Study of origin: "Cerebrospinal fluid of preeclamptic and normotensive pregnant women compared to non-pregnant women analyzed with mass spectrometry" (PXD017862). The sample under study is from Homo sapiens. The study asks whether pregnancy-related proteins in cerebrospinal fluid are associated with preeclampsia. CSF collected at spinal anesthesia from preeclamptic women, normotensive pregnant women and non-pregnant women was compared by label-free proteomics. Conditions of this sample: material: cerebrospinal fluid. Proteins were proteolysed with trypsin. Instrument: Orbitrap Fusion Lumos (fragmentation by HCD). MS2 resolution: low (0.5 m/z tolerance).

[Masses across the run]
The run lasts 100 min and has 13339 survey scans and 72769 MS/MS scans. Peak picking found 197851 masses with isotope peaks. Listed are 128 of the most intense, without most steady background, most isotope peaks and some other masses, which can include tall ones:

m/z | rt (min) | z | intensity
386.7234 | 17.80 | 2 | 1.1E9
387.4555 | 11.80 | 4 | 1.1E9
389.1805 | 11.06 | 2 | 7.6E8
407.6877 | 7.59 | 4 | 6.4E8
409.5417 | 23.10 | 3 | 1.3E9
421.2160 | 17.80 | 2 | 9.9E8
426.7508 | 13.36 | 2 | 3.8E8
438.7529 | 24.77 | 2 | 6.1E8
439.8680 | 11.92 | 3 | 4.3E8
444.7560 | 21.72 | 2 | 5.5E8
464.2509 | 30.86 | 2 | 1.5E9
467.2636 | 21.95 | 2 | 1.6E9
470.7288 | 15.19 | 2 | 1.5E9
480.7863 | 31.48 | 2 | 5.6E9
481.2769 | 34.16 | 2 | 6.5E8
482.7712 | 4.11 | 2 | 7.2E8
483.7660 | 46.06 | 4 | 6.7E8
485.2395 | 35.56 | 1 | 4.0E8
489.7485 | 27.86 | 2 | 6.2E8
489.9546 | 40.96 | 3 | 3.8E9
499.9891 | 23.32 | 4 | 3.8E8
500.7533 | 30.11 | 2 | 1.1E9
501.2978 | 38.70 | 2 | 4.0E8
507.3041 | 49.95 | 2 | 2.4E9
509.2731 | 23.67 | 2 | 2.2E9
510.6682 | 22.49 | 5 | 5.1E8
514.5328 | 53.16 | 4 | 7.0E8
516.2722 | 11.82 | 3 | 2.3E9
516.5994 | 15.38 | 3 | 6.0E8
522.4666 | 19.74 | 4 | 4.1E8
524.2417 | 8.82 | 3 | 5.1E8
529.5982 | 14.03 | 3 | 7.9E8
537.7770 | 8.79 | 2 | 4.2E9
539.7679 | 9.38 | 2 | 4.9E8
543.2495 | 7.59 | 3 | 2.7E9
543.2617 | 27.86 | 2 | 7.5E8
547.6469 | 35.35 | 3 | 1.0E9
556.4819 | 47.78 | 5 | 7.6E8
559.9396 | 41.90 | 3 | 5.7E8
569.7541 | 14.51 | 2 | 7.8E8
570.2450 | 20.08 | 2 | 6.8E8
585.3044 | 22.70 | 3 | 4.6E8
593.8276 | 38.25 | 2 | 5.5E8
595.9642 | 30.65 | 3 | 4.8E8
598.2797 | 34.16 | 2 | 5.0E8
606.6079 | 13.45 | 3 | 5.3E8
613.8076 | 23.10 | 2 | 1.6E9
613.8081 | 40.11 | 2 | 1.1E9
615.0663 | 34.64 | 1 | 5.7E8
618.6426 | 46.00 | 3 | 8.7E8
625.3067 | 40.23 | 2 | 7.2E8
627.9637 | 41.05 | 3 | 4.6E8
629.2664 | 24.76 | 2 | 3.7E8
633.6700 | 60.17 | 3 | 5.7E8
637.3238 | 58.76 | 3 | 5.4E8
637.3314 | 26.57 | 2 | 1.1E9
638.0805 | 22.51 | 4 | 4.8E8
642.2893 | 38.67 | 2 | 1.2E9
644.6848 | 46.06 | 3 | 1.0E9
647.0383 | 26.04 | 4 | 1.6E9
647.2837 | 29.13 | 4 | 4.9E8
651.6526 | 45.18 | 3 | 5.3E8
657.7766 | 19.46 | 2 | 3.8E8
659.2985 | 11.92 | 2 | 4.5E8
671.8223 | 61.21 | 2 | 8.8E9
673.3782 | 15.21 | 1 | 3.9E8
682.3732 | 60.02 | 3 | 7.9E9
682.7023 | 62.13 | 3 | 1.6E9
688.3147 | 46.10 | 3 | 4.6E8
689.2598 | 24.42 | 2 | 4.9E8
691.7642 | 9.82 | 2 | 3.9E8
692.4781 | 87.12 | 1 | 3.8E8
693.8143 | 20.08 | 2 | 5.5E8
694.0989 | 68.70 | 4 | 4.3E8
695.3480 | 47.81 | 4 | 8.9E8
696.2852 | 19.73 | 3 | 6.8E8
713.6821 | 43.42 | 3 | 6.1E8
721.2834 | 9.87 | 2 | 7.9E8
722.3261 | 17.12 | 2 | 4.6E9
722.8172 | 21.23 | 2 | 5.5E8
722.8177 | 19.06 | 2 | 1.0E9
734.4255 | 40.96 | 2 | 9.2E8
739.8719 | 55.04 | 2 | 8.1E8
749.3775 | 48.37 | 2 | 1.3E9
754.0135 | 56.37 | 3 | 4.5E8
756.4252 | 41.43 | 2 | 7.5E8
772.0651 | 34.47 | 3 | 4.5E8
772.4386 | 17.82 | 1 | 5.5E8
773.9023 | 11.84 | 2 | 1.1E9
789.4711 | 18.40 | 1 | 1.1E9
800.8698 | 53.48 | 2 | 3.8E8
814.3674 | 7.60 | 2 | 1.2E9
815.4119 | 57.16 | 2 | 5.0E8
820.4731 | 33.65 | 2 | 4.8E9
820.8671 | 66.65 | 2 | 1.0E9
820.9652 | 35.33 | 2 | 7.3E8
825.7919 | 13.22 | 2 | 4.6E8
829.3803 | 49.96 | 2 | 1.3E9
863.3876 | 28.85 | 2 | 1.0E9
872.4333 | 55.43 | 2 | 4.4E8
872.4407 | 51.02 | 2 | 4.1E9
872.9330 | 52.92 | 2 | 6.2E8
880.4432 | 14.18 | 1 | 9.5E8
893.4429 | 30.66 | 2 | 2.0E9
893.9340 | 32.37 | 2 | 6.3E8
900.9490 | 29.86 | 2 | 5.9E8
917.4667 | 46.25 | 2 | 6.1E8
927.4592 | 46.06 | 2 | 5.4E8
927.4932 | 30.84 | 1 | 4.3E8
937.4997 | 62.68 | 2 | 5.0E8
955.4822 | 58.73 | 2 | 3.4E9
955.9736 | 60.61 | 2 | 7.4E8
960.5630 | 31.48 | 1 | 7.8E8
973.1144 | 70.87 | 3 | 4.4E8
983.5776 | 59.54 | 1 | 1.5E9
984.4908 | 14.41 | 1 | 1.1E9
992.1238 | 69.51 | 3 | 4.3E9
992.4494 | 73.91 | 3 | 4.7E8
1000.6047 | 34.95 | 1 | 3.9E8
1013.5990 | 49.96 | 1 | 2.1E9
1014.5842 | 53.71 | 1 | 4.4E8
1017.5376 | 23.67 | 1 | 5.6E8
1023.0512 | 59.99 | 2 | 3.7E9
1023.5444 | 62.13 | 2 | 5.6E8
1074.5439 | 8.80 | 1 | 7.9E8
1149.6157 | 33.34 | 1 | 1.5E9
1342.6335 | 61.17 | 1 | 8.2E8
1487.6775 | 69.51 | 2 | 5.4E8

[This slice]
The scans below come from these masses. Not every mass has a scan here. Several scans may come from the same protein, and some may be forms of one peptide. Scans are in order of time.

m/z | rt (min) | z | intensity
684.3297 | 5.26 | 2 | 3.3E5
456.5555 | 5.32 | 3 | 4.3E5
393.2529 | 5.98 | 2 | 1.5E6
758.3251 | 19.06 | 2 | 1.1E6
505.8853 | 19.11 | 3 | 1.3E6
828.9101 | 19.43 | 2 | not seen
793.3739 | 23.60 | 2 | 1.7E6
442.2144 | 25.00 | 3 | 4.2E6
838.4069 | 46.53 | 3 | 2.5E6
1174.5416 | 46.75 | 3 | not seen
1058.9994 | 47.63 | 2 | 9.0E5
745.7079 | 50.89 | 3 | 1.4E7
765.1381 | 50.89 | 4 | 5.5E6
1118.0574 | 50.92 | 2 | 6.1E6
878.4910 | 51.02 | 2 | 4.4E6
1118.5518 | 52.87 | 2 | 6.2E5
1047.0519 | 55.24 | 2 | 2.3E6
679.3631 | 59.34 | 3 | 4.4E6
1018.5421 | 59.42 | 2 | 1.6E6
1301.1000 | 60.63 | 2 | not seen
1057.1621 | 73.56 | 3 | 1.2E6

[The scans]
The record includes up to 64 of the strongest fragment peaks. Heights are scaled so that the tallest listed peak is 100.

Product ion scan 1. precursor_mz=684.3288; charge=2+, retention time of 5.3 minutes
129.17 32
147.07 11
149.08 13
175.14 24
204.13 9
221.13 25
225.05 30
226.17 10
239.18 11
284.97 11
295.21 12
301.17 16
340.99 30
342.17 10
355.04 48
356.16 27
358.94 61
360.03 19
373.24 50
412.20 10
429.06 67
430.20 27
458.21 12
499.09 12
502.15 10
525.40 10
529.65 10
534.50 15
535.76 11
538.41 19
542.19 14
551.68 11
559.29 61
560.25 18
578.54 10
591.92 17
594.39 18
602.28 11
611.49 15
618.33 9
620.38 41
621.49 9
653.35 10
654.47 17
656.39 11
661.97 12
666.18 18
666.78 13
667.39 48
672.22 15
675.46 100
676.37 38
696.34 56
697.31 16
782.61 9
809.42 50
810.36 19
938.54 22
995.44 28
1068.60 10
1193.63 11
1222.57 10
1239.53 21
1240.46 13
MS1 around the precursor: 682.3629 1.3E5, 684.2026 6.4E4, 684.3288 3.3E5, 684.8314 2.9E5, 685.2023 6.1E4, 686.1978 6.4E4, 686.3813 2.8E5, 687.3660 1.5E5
Peaks accounted for:
* 175.14 = y1
* 373.24 = y3
* 502.15 = y4
* 696.34 = y6
* 809.42 = y7
* 938.54 = y8
* 534.50 = y9^2
* 591.92 = y10^2
* 1239.53 = y11
* 620.38 = y11^2
* 301.17 = b3
* 430.20 = b4
* 672.22 = b6
* 995.44 = b9
* 1193.63 = b11
* 1222.57 = y11-NH3
* 412.20 = b4-H2O
* 542.19 = b5-NH3
* 559.29 = y5 or b5
* 675.46 = precursor-H2O^2
* 697.31 = y6 iso1
* 810.36 = y7 iso1
* 1240.46 = y11 iso1
Suggested sequence: KGDQ[+0.9840]ELHGEPTR [very strong, 99%]

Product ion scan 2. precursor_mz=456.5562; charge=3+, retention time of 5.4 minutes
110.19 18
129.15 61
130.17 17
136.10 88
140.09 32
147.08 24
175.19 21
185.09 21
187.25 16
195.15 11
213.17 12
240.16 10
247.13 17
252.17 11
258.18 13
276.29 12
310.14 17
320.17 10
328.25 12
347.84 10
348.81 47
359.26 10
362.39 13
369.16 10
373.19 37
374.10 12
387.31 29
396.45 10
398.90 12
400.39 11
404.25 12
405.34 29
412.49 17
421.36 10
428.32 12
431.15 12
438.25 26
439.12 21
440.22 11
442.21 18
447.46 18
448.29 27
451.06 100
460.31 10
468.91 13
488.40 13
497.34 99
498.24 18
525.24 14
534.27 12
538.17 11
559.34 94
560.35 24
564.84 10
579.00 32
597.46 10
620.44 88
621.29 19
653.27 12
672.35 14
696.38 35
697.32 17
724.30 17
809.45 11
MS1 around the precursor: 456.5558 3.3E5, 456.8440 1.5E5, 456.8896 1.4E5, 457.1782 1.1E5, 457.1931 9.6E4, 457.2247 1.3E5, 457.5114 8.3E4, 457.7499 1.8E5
Same neutral mass as scan 1, in a different charge state and at about the same time. Shared peaks include that scan's b6, y1, y3, y6, y9^2 and y11^2.
Peaks accounted for:
* 175.19 = y1
* 276.29 = y2
* 373.19 = y3
* 559.34 = y5
* 696.38 = y6
* 348.81 = y6^2
* 534.27 = y9^2
* 620.44 = y11^2
* 672.35 = b6
* 597.46 = b11^2
* 258.18 = y2-H2O
* 405.34 = b7^2 or y7^2
* 809.45 = y7 or b7
* 110.19 = H immonium
* 374.10 = y3 iso1
* 560.35 = y5 iso1
* 697.32 = y6 iso1
Suggested sequence: KGDQ[+0.9840]ELHGEPTR [strong, 95%]

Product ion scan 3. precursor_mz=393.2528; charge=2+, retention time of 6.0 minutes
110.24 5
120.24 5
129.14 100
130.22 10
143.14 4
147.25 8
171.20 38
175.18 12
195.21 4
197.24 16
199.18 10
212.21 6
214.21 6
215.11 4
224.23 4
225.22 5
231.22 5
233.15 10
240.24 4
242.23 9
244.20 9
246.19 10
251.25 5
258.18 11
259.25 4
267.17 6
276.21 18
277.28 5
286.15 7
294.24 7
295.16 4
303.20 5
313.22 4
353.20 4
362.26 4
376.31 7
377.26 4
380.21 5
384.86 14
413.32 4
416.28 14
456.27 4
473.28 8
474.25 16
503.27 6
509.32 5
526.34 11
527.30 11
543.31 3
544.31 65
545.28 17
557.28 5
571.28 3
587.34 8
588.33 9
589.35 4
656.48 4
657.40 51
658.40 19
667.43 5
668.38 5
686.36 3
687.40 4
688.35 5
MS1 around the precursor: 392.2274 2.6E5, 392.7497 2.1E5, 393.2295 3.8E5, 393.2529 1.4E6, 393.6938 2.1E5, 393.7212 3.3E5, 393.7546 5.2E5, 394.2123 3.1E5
Peaks accounted for:
* 175.18 = y1
* 473.28 = y4
* 544.31 = y5
* 657.40 = y6
* 242.23 = b2
* 313.22 = b3
* 456.27 = y4-NH3
* 526.34 = a5 or y5-H2O
* 545.28 = y5 iso1
* 658.40 = y6 iso1
Suggested sequence: QLAKLGR [weak, 45%]; else QLAGKLR [very weak, 35%]

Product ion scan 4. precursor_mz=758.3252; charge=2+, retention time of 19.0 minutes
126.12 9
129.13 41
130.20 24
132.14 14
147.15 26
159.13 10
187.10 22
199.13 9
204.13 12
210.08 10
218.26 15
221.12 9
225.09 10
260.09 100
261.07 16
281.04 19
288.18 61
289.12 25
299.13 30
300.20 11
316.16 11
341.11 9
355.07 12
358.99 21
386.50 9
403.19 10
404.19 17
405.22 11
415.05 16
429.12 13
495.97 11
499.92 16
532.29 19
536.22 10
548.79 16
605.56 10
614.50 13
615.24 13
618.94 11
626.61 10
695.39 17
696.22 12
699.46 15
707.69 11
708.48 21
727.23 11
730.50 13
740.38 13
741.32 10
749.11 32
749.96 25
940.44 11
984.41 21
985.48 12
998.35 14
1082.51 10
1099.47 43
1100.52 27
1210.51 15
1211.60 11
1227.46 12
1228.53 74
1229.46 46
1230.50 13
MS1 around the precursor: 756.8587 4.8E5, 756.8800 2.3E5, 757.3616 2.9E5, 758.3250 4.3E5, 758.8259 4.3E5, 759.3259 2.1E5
Peaks accounted for:
* 147.15 = y1
* 218.26 = y2
* 404.19 = y4
* 695.39 = y6
* 984.41 = y8
* 1099.47 = y9
* 1228.53 = y10
* 288.18 = b2
* 1227.46 = b9
* 129.13 = y1-H2O
* 260.09 = a2
* 532.29 = y5 or b4
* 1210.51 = y10-H2O or b9-NH3
* 749.11 = precursor-H2O^2
* 159.13 = W immonium
* 985.48 = y8 iso1
* 1100.52 = y9 iso1
* 1229.46 = y10 iso1
Suggested sequence: TWQ[+0.9840]DC[+57.0215]EYKDAAK [very strong, 98%]

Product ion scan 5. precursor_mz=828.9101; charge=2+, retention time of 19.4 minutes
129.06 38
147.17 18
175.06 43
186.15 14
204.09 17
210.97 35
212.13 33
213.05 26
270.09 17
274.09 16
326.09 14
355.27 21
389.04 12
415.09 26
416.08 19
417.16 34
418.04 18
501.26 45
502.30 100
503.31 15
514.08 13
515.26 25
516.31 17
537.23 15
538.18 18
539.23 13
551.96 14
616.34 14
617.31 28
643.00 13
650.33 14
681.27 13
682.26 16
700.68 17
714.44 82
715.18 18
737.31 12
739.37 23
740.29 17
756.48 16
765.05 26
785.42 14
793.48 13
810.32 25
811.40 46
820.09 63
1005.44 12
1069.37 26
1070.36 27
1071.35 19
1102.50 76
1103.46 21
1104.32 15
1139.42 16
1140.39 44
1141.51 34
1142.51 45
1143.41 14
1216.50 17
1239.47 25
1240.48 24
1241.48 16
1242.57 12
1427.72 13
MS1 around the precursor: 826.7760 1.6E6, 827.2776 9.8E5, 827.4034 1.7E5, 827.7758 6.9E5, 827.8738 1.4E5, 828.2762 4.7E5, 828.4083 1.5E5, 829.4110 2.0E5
Peaks accounted for:
* 175.06 = y1
* 515.26 = y4
* 1005.44 = y9
* 1102.50 = y10
* 551.96 = y10^2
* 1216.50 = y11
* 1427.72 = y13
* 714.44 = y13^2
* 765.05 = y14^2
* 739.37 = b7
* 1142.51 = b11
* 537.23 = b5-H2O
* 538.18 = b5-NH3
* 820.09 = precursor-H2O^2
* 1103.46 = y10 iso1
* 1143.41 = b11 iso1
Suggested sequence: KTPNNPSCNADLINR [very strong, 99%]

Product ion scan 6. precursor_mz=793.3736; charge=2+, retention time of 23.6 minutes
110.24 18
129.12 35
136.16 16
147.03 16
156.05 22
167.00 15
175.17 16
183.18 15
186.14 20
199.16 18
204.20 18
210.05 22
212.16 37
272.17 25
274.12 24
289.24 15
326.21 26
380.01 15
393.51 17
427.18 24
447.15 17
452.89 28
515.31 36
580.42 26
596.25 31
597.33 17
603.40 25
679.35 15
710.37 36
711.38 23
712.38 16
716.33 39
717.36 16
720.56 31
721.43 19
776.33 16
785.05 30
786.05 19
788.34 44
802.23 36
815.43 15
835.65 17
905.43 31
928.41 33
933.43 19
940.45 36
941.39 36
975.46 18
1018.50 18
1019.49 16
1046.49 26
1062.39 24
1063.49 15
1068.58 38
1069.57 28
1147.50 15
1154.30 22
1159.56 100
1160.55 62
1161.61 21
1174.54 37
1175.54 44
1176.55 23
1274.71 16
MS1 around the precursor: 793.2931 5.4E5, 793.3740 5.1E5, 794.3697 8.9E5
Peaks accounted for:
* 175.17 = y1
* 289.24 = y2
* 515.31 = y4
* 815.43 = y7
* 975.46 = y8
* 1062.39 = y9
* 1159.56 = y10
* 580.42 = y10^2
* 199.16 = b2
* 427.18 = b4
* 272.17 = y2-NH3
* 1063.49 = y9 iso1
* 1160.55 = y10 iso1
Suggested sequence: TPNNPSC[+57.0215]NADLINR [very strong, 99%]

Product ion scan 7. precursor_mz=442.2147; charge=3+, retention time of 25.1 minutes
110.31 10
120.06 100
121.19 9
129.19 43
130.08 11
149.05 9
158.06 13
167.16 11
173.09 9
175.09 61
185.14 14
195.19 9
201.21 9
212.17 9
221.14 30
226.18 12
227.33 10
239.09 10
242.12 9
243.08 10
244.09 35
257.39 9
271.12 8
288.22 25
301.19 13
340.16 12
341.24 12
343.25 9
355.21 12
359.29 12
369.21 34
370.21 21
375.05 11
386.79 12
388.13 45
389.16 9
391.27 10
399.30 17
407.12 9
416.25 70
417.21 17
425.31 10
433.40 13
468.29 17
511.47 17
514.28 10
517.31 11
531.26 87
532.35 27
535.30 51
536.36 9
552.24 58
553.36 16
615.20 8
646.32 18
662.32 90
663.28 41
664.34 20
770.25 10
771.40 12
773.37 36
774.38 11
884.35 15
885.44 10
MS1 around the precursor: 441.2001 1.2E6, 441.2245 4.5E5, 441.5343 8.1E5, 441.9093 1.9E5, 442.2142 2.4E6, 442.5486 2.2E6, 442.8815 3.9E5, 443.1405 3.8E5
Peaks accounted for:
* 175.09 = y1
* 221.14 = y3^2
* 615.20 = y5
* 773.37 = y7
* 388.13 = y10^3
* 552.24 = b4
* 399.30 = b7^2
* 884.35 = b8
* 511.47 = b9^2
* 158.06 = y1-NH3
* 120.06 = F immonium
* 553.36 = b4 iso1
* 774.38 = y7 iso1
* 885.44 = b8 iso1
Suggested sequence: YLFQTGSSHER [weak, 40%]; else KFMEDEQQLR via the M+1 peak [very weak, 15%]

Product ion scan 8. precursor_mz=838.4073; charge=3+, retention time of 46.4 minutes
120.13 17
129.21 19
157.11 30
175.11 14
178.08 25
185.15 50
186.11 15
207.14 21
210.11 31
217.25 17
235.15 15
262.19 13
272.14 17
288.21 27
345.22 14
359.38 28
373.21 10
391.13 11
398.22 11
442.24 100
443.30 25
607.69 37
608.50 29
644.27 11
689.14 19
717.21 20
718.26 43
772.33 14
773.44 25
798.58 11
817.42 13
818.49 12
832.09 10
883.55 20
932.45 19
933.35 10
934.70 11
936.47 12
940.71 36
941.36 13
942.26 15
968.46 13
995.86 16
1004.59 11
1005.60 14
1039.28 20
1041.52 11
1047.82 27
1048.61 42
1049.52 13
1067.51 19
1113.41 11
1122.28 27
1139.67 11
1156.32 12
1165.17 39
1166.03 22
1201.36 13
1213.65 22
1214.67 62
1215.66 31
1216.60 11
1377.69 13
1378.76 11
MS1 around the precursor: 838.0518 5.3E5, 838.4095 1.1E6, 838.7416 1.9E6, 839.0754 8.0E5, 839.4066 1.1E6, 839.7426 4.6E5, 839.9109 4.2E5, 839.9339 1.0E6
Peaks accounted for:
* 345.22 = y3
* 442.24 = y4
* 817.42 = y7
* 932.45 = y8
* 1214.67 = y11
* 607.69 = y11^2
* 1377.69 = y12
* 883.55 = y15^2
* 940.71 = y16^2
* 1004.59 = y17^2
* 1165.17 = y20^2
* 185.15 = b2
* 272.14 = b3
* 210.11 = b4^2
* 129.21 = y1-H2O
* 718.26 = b13-H2O^2
* 157.11 = a2
* 120.13 = F immonium
* 443.30 = y4 iso1
* 933.35 = y8 iso1
* 1215.66 = y11 iso1
* 1378.76 = y12 iso1
Suggested sequence: IASFSQNC[+57.0215]DIYPGKDFVQ[+0.9840]PPTK [strong, 95%]

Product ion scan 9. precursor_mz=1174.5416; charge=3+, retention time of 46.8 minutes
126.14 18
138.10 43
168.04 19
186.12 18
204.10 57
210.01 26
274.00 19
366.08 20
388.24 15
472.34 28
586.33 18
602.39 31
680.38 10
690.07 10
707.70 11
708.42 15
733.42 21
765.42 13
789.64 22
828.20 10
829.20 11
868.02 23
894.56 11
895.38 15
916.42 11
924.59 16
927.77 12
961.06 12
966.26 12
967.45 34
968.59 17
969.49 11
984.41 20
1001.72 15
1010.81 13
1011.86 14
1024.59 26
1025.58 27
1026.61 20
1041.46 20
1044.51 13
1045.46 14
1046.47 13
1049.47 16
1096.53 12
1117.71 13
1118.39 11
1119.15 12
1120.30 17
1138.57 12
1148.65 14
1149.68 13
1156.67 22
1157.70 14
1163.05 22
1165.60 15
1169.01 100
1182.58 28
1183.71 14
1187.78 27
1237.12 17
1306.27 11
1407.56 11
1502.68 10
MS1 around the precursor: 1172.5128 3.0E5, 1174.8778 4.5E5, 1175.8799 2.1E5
Peaks accounted for:
* 472.34 = y4
* 586.33 = y5
* 733.42 = y6
* 967.45 = y8
* 1024.59 = y9
* 1182.58 = y11
* 894.56 = y17^2
* 1118.39 = y21^2
* 1407.56 = y26^2
* 984.41 = y27^3
* 708.42 = b7
* 765.42 = b8
* 1049.47 = b10
* 1148.65 = b11
* 1165.60 = y11-NH3
* 680.38 = a7
* 968.59 = y8 iso1
* 1183.71 = y11 iso1
Suggested sequence: GLTEGLHGFHVHEFGDN[+0.9840]TAGC[+57.0215]TSAGPHFNPLSR via the M+1 peak [strong, 90%]

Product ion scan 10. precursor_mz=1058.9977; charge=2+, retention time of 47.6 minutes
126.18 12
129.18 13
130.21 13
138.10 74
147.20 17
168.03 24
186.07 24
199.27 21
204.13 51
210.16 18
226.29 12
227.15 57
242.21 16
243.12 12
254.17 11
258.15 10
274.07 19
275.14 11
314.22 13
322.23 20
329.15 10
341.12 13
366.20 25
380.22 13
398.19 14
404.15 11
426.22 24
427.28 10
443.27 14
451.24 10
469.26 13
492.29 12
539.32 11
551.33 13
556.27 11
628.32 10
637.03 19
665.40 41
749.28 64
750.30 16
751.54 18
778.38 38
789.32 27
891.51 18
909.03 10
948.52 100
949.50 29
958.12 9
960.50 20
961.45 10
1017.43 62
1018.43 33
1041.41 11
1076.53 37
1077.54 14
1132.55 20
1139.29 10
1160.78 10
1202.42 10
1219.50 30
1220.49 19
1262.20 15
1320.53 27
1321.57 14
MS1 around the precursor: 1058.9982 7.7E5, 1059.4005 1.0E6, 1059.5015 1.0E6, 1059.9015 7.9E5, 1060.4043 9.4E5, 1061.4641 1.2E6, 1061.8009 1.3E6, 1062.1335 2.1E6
Peaks accounted for:
* 147.20 = y1
* 492.29 = y4
* 749.28 = y6
* 960.50 = y8
* 1017.43 = y9
* 1132.55 = y10
* 1219.50 = y11
* 1320.53 = y12
* 789.32 = y14^2
* 227.15 = b2
* 469.26 = b4
* 129.18 = y1-H2O
* 1202.42 = y11-NH3
* 322.23 = b3-H2O
* 451.24 = b4-H2O
* 199.27 = a2
* 750.30 = y6 iso1
* 961.45 = y8 iso1
* 1018.43 = y9 iso1
* 1220.49 = y11 iso1
* 1321.57 = y12 iso1
Suggested sequence: LLIQ[+0.9840]AEQTSDGPNPC[+57.0215]DMVK [moderate, 75%]; else LLIQAEQ[+0.9840]TSDGPNPC[+57.0215]DMVK [very weak, 20%]

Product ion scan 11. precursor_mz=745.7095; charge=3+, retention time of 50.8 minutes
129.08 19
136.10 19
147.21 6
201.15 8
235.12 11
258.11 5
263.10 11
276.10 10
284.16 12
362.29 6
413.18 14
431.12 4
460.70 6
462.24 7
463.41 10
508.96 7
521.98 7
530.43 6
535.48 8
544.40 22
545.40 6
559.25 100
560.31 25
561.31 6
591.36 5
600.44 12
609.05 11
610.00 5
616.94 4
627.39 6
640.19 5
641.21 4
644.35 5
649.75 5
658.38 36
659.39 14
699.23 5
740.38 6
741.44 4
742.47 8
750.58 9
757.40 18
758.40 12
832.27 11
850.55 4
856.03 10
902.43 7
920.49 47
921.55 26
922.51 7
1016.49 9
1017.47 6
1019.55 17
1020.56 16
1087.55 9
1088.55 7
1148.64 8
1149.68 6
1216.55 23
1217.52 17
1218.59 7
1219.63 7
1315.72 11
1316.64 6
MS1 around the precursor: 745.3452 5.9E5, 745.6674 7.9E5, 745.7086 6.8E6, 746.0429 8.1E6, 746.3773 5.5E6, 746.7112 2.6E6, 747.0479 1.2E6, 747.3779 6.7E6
Peaks accounted for:
* 147.21 = y1
* 276.10 = y2
* 462.24 = y3
* 559.25 = y4
* 658.38 = y5
* 757.40 = y6
* 920.49 = y7
* 460.70 = y7^2
* 1019.55 = y8
* 1148.64 = y9
* 1219.63 = y10
* 627.39 = b6
* 742.47 = b7
* 1016.49 = b9
* 508.96 = b9^2
* 1087.55 = b10
* 544.40 = b10^2
* 1216.55 = b11
* 609.05 = b11^2
* 1315.72 = b12
* 129.08 = y1-H2O
* 136.10 = Y immonium
* 560.31 = y4 iso1
* 659.39 = y5 iso1
* 921.55 = y7 iso1
* 1017.47 = b9 iso1
* 1088.55 = b10 iso1
* 1149.68 = y9 iso1
* 1217.52 = b11 iso1
Suggested sequence: KLGQSLDC[+57.0215]NAEVYVVPWEK [very strong, 99%]

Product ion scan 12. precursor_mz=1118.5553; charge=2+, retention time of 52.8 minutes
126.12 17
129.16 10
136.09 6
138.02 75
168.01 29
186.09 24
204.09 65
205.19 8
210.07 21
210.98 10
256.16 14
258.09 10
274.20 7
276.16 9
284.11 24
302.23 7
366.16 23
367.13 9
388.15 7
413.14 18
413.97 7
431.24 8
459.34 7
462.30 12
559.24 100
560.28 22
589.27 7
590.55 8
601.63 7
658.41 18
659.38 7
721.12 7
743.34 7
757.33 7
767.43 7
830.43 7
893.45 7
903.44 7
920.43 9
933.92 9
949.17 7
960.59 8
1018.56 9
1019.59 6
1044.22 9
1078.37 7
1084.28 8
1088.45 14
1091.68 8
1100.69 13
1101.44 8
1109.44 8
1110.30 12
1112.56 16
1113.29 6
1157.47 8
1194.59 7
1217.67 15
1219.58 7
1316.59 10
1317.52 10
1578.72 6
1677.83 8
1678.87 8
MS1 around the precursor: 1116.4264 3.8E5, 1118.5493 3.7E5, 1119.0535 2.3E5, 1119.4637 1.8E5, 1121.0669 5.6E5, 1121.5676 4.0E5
Against scan 11, the neutral mass is about 0.99 Da heavier. Recurring here: that scan's y2, y3, y4, y5, y6, y7 and y10.
Peaks accounted for:
* 276.16 = y2
* 462.30 = y3
* 559.24 = y4
* 658.41 = y5
* 757.33 = y6
* 920.43 = y7
* 1219.58 = y10
* 743.34 = b7
* 1088.45 = b10
* 1217.67 = b11
* 1316.59 = b12
* 1578.72 = b14
* 1677.83 = b15
* 129.16 = y1-H2O
* 258.09 = y2-H2O
* 960.59 = y16-H2O^2
* 1109.44 = precursor-H2O^2
* 136.09 = Y immonium
* 560.28 = y4 iso1
* 659.38 = y5 iso1
* 1317.52 = b12 iso1
* 1678.87 = b15 iso1
Suggested sequence: KLGQ[+0.9840]SLDC[+57.0215]NAEVYVVPWEK [strong, 90%]

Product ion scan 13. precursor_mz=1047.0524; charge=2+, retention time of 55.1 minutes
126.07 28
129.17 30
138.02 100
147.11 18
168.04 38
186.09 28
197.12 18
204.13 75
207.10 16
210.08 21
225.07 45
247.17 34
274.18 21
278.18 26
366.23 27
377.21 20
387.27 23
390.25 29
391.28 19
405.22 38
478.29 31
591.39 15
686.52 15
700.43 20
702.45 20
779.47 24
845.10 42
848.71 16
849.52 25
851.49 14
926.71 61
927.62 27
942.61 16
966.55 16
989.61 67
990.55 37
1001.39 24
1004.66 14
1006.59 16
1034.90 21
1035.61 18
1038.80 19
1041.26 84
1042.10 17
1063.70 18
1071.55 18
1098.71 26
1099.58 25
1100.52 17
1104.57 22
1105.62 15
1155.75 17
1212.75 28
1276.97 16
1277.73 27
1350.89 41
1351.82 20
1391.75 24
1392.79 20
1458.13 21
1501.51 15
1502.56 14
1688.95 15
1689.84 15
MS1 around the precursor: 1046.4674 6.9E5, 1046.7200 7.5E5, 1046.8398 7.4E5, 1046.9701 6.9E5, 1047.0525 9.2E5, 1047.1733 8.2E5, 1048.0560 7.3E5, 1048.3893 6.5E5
Peaks accounted for:
* 147.11 = y1
* 278.18 = y2
* 391.28 = y3
* 478.29 = y4
* 591.39 = y5
* 779.47 = y7
* 989.61 = y9
* 1277.73 = y11
* 1391.75 = y12
* 1688.95 = y15
* 845.10 = y15^2
* 926.71 = y16^2
* 405.22 = b3
* 702.45 = b6
* 1104.57 = b9
* 686.52 = b12^2
* 129.17 = y1-H2O
* 387.27 = b3-H2O
* 377.21 = a3
* 990.55 = y9 iso1
* 1105.62 = b9 iso1
* 1392.79 = y12 iso1
* 1689.84 = y15 iso1
Suggested sequence: KIYPTVNC[+57.0215]QPLGMISLMK [very strong, 99%]

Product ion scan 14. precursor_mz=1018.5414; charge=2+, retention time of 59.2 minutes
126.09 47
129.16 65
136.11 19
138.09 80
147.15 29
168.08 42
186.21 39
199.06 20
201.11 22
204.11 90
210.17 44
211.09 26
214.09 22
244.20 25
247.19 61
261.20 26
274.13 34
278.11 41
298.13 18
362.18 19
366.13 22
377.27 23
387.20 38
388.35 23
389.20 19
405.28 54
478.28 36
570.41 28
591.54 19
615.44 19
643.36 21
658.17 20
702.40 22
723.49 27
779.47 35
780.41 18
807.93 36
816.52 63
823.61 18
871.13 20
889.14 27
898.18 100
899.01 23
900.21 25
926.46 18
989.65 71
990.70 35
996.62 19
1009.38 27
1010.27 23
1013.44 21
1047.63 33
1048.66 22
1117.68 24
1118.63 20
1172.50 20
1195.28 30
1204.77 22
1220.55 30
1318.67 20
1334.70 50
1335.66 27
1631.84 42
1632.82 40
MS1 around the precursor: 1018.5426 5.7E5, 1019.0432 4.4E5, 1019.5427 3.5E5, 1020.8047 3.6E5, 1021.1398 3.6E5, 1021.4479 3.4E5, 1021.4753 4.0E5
Against scan 13, the neutral mass is about 57.02 Da lighter. The peaks in common include scan 13's b3, b6, y1, y2, y4, y5, y7 and y9. Moved by the same mass, divided by the ion's charge: that scan's b9 to 1047.63, y11 to 1220.55, y12 to 1334.70, y15 to 1631.84, y16^2 to 898.18.
Peaks accounted for:
* 147.15 = y1
* 278.11 = y2
* 478.28 = y4
* 591.54 = y5
* 779.47 = y7
* 989.65 = y9
* 1117.68 = y10
* 1220.55 = y11
* 1334.70 = y12
* 1631.84 = y15
* 898.18 = y16^2
* 405.28 = b3
* 702.40 = b6
* 816.52 = b7
* 1047.63 = b9
* 723.49 = b13^2
* 823.61 = b15^2
* 129.16 = y1-H2O
* 261.20 = y2-NH3
* 889.14 = y16-H2O^2
* 387.20 = b3-H2O
* 214.09 = a2
* 377.27 = a3
* 1009.38 = precursor-H2O^2
* 136.11 = Y immonium
* 780.41 = y7 iso1
* 990.70 = y9 iso1
* 1048.66 = b9 iso1
* 1118.63 = y10 iso1
* 1335.66 = y12 iso1
* 1632.82 = y15 iso1
Suggested sequence: KIYPTVNCQPLGMISLMK [very strong, 99%]

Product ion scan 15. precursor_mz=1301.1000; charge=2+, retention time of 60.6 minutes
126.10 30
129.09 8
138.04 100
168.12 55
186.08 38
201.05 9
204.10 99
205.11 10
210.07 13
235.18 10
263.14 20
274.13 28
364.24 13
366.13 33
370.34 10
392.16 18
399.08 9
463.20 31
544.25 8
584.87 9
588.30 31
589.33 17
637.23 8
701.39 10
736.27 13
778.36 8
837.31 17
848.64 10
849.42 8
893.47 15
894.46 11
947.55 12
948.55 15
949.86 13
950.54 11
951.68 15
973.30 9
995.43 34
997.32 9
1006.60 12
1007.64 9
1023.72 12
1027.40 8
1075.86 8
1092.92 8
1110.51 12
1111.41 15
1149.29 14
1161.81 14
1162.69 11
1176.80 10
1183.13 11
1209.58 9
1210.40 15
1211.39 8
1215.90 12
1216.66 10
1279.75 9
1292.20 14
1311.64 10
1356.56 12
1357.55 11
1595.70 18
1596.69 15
Peaks accounted for:
* 736.27 = y8
* 837.31 = y9
* 995.43 = y11
* 1110.51 = y12
* 1209.58 = y13
* 1356.56 = y14
* 1595.70 = y17
* 263.14 = b2
* 392.16 = b3
* 463.20 = b4
* 778.36 = b7
* 893.47 = b8
* 1006.60 = b9
* 129.09 = y1-H2O
* 201.05 = y2-NH3
* 544.25 = b5-H2O
* 235.18 = a2
* 364.24 = a3
* 1292.20 = precursor-H2O^2
* 894.46 = b8 iso1
* 1007.64 = b9 iso1
* 1357.55 = y14 iso1
* 1596.69 = y17 iso1
Suggested sequence: VYQ[+0.9840]AVTDDLPAAFVDGTTSGGDSDAK [strong, 90%]

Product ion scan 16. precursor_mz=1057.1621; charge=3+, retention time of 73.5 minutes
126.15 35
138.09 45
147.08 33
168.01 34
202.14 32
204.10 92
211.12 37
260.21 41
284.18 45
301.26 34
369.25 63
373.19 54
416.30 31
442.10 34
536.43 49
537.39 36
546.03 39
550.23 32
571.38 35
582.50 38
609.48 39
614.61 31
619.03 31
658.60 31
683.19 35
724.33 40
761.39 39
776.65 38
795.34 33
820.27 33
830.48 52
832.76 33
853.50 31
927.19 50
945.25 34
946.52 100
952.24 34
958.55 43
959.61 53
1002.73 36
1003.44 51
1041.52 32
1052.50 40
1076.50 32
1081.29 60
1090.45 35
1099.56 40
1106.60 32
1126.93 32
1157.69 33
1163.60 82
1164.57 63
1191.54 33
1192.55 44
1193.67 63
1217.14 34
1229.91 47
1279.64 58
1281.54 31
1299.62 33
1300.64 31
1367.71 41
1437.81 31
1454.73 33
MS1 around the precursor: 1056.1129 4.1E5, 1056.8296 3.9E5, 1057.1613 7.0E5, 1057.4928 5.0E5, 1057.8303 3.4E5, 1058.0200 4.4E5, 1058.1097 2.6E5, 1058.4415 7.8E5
Peaks accounted for:
* 147.08 = y1
* 260.21 = y2
* 373.19 = y3
* 536.43 = y4
* 830.48 = y6
* 959.61 = y7
* 1106.60 = y8
* 1193.67 = y9
* 1367.71 = y11
* 1454.73 = y12
* 202.14 = b2
* 301.26 = b3
* 416.30 = b4
* 1099.56 = b10
* 1299.62 = b12
* 945.25 = b18^2
* 1300.64 = b12 iso1
Suggested sequence: NSVDELNNNVEAVSQTSSSSFQ[+0.9840]YMYLLK via the M+1 peak [strong, 85%]

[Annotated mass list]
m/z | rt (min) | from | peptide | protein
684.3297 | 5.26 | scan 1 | KGDQ[+0.9840]ELHGEPTR | CADM3
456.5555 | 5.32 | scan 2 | KGDQ[+0.9840]ELHGEPTR | CADM3
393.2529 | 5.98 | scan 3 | QLAKLGR (only a guess) | -
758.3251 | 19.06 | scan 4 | TWQ[+0.9840]DC[+57.0215]EYKDAAK | KNG1
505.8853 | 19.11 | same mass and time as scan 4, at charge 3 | TWQ[+0.9840]DC[+57.0215]EYKDAAK | KNG1
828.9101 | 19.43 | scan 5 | KTPNNPSCNADLINR | CACNA2D1
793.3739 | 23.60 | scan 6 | TPNNPSC[+57.0215]NADLINR | CACNA2D1
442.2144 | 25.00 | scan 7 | YLFQTGSSHER (only a guess) | SYNE1, if the peptide is right
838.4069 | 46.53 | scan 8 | IASFSQNC[+57.0215]DIYPGKDFVQ[+0.9840]PPTK | KNG1
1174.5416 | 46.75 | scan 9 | GLTEGLHGFHVHEFGDN[+0.9840]TAGC[+57.0215]TSAGPHFNPLSR via the M+1 peak | SOD1
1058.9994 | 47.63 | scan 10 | LLIQ[+0.9840]AEQTSDGPNPC[+57.0215]DMVK (site uncertain) | CACNA2D1
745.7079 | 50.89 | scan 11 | KLGQSLDC[+57.0215]NAEVYVVPWEK | KNG1
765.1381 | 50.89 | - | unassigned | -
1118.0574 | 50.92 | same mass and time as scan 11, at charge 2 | KLGQSLDC[+57.0215]NAEVYVVPWEK | KNG1
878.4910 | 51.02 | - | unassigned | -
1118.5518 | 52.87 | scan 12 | KLGQ[+0.9840]SLDC[+57.0215]NAEVYVVPWEK | KNG1
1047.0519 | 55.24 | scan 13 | KIYPTVNC[+57.0215]QPLGMISLMK | KNG1
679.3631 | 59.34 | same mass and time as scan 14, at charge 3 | KIYPTVNCQPLGMISLMK | KNG1
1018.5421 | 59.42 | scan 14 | KIYPTVNCQPLGMISLMK | KNG1
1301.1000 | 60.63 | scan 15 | VYQ[+0.9840]AVTDDLPAAFVDGTTSGGDSDAK | RGMB
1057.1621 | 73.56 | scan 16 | NSVDELNNNVEAVSQTSSSSFQ[+0.9840]YMYLLK via the M+1 peak | FGB

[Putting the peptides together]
- Scans 4, 8, 11, 12, 13 and 14: 4 peptides of Kininogen-1 (KNG1, P01042). These scans cover residues 90-101, 241-262 and 344-380 of its 644 residues.
- Scans 5, 6 and 10: 3 peptides of Voltage-dependent calcium channel subunit alpha-2/delta-1 (CACNA2D1, P54289). These scans cover residues 690-704 and 1030-1048 of its 1103 residues.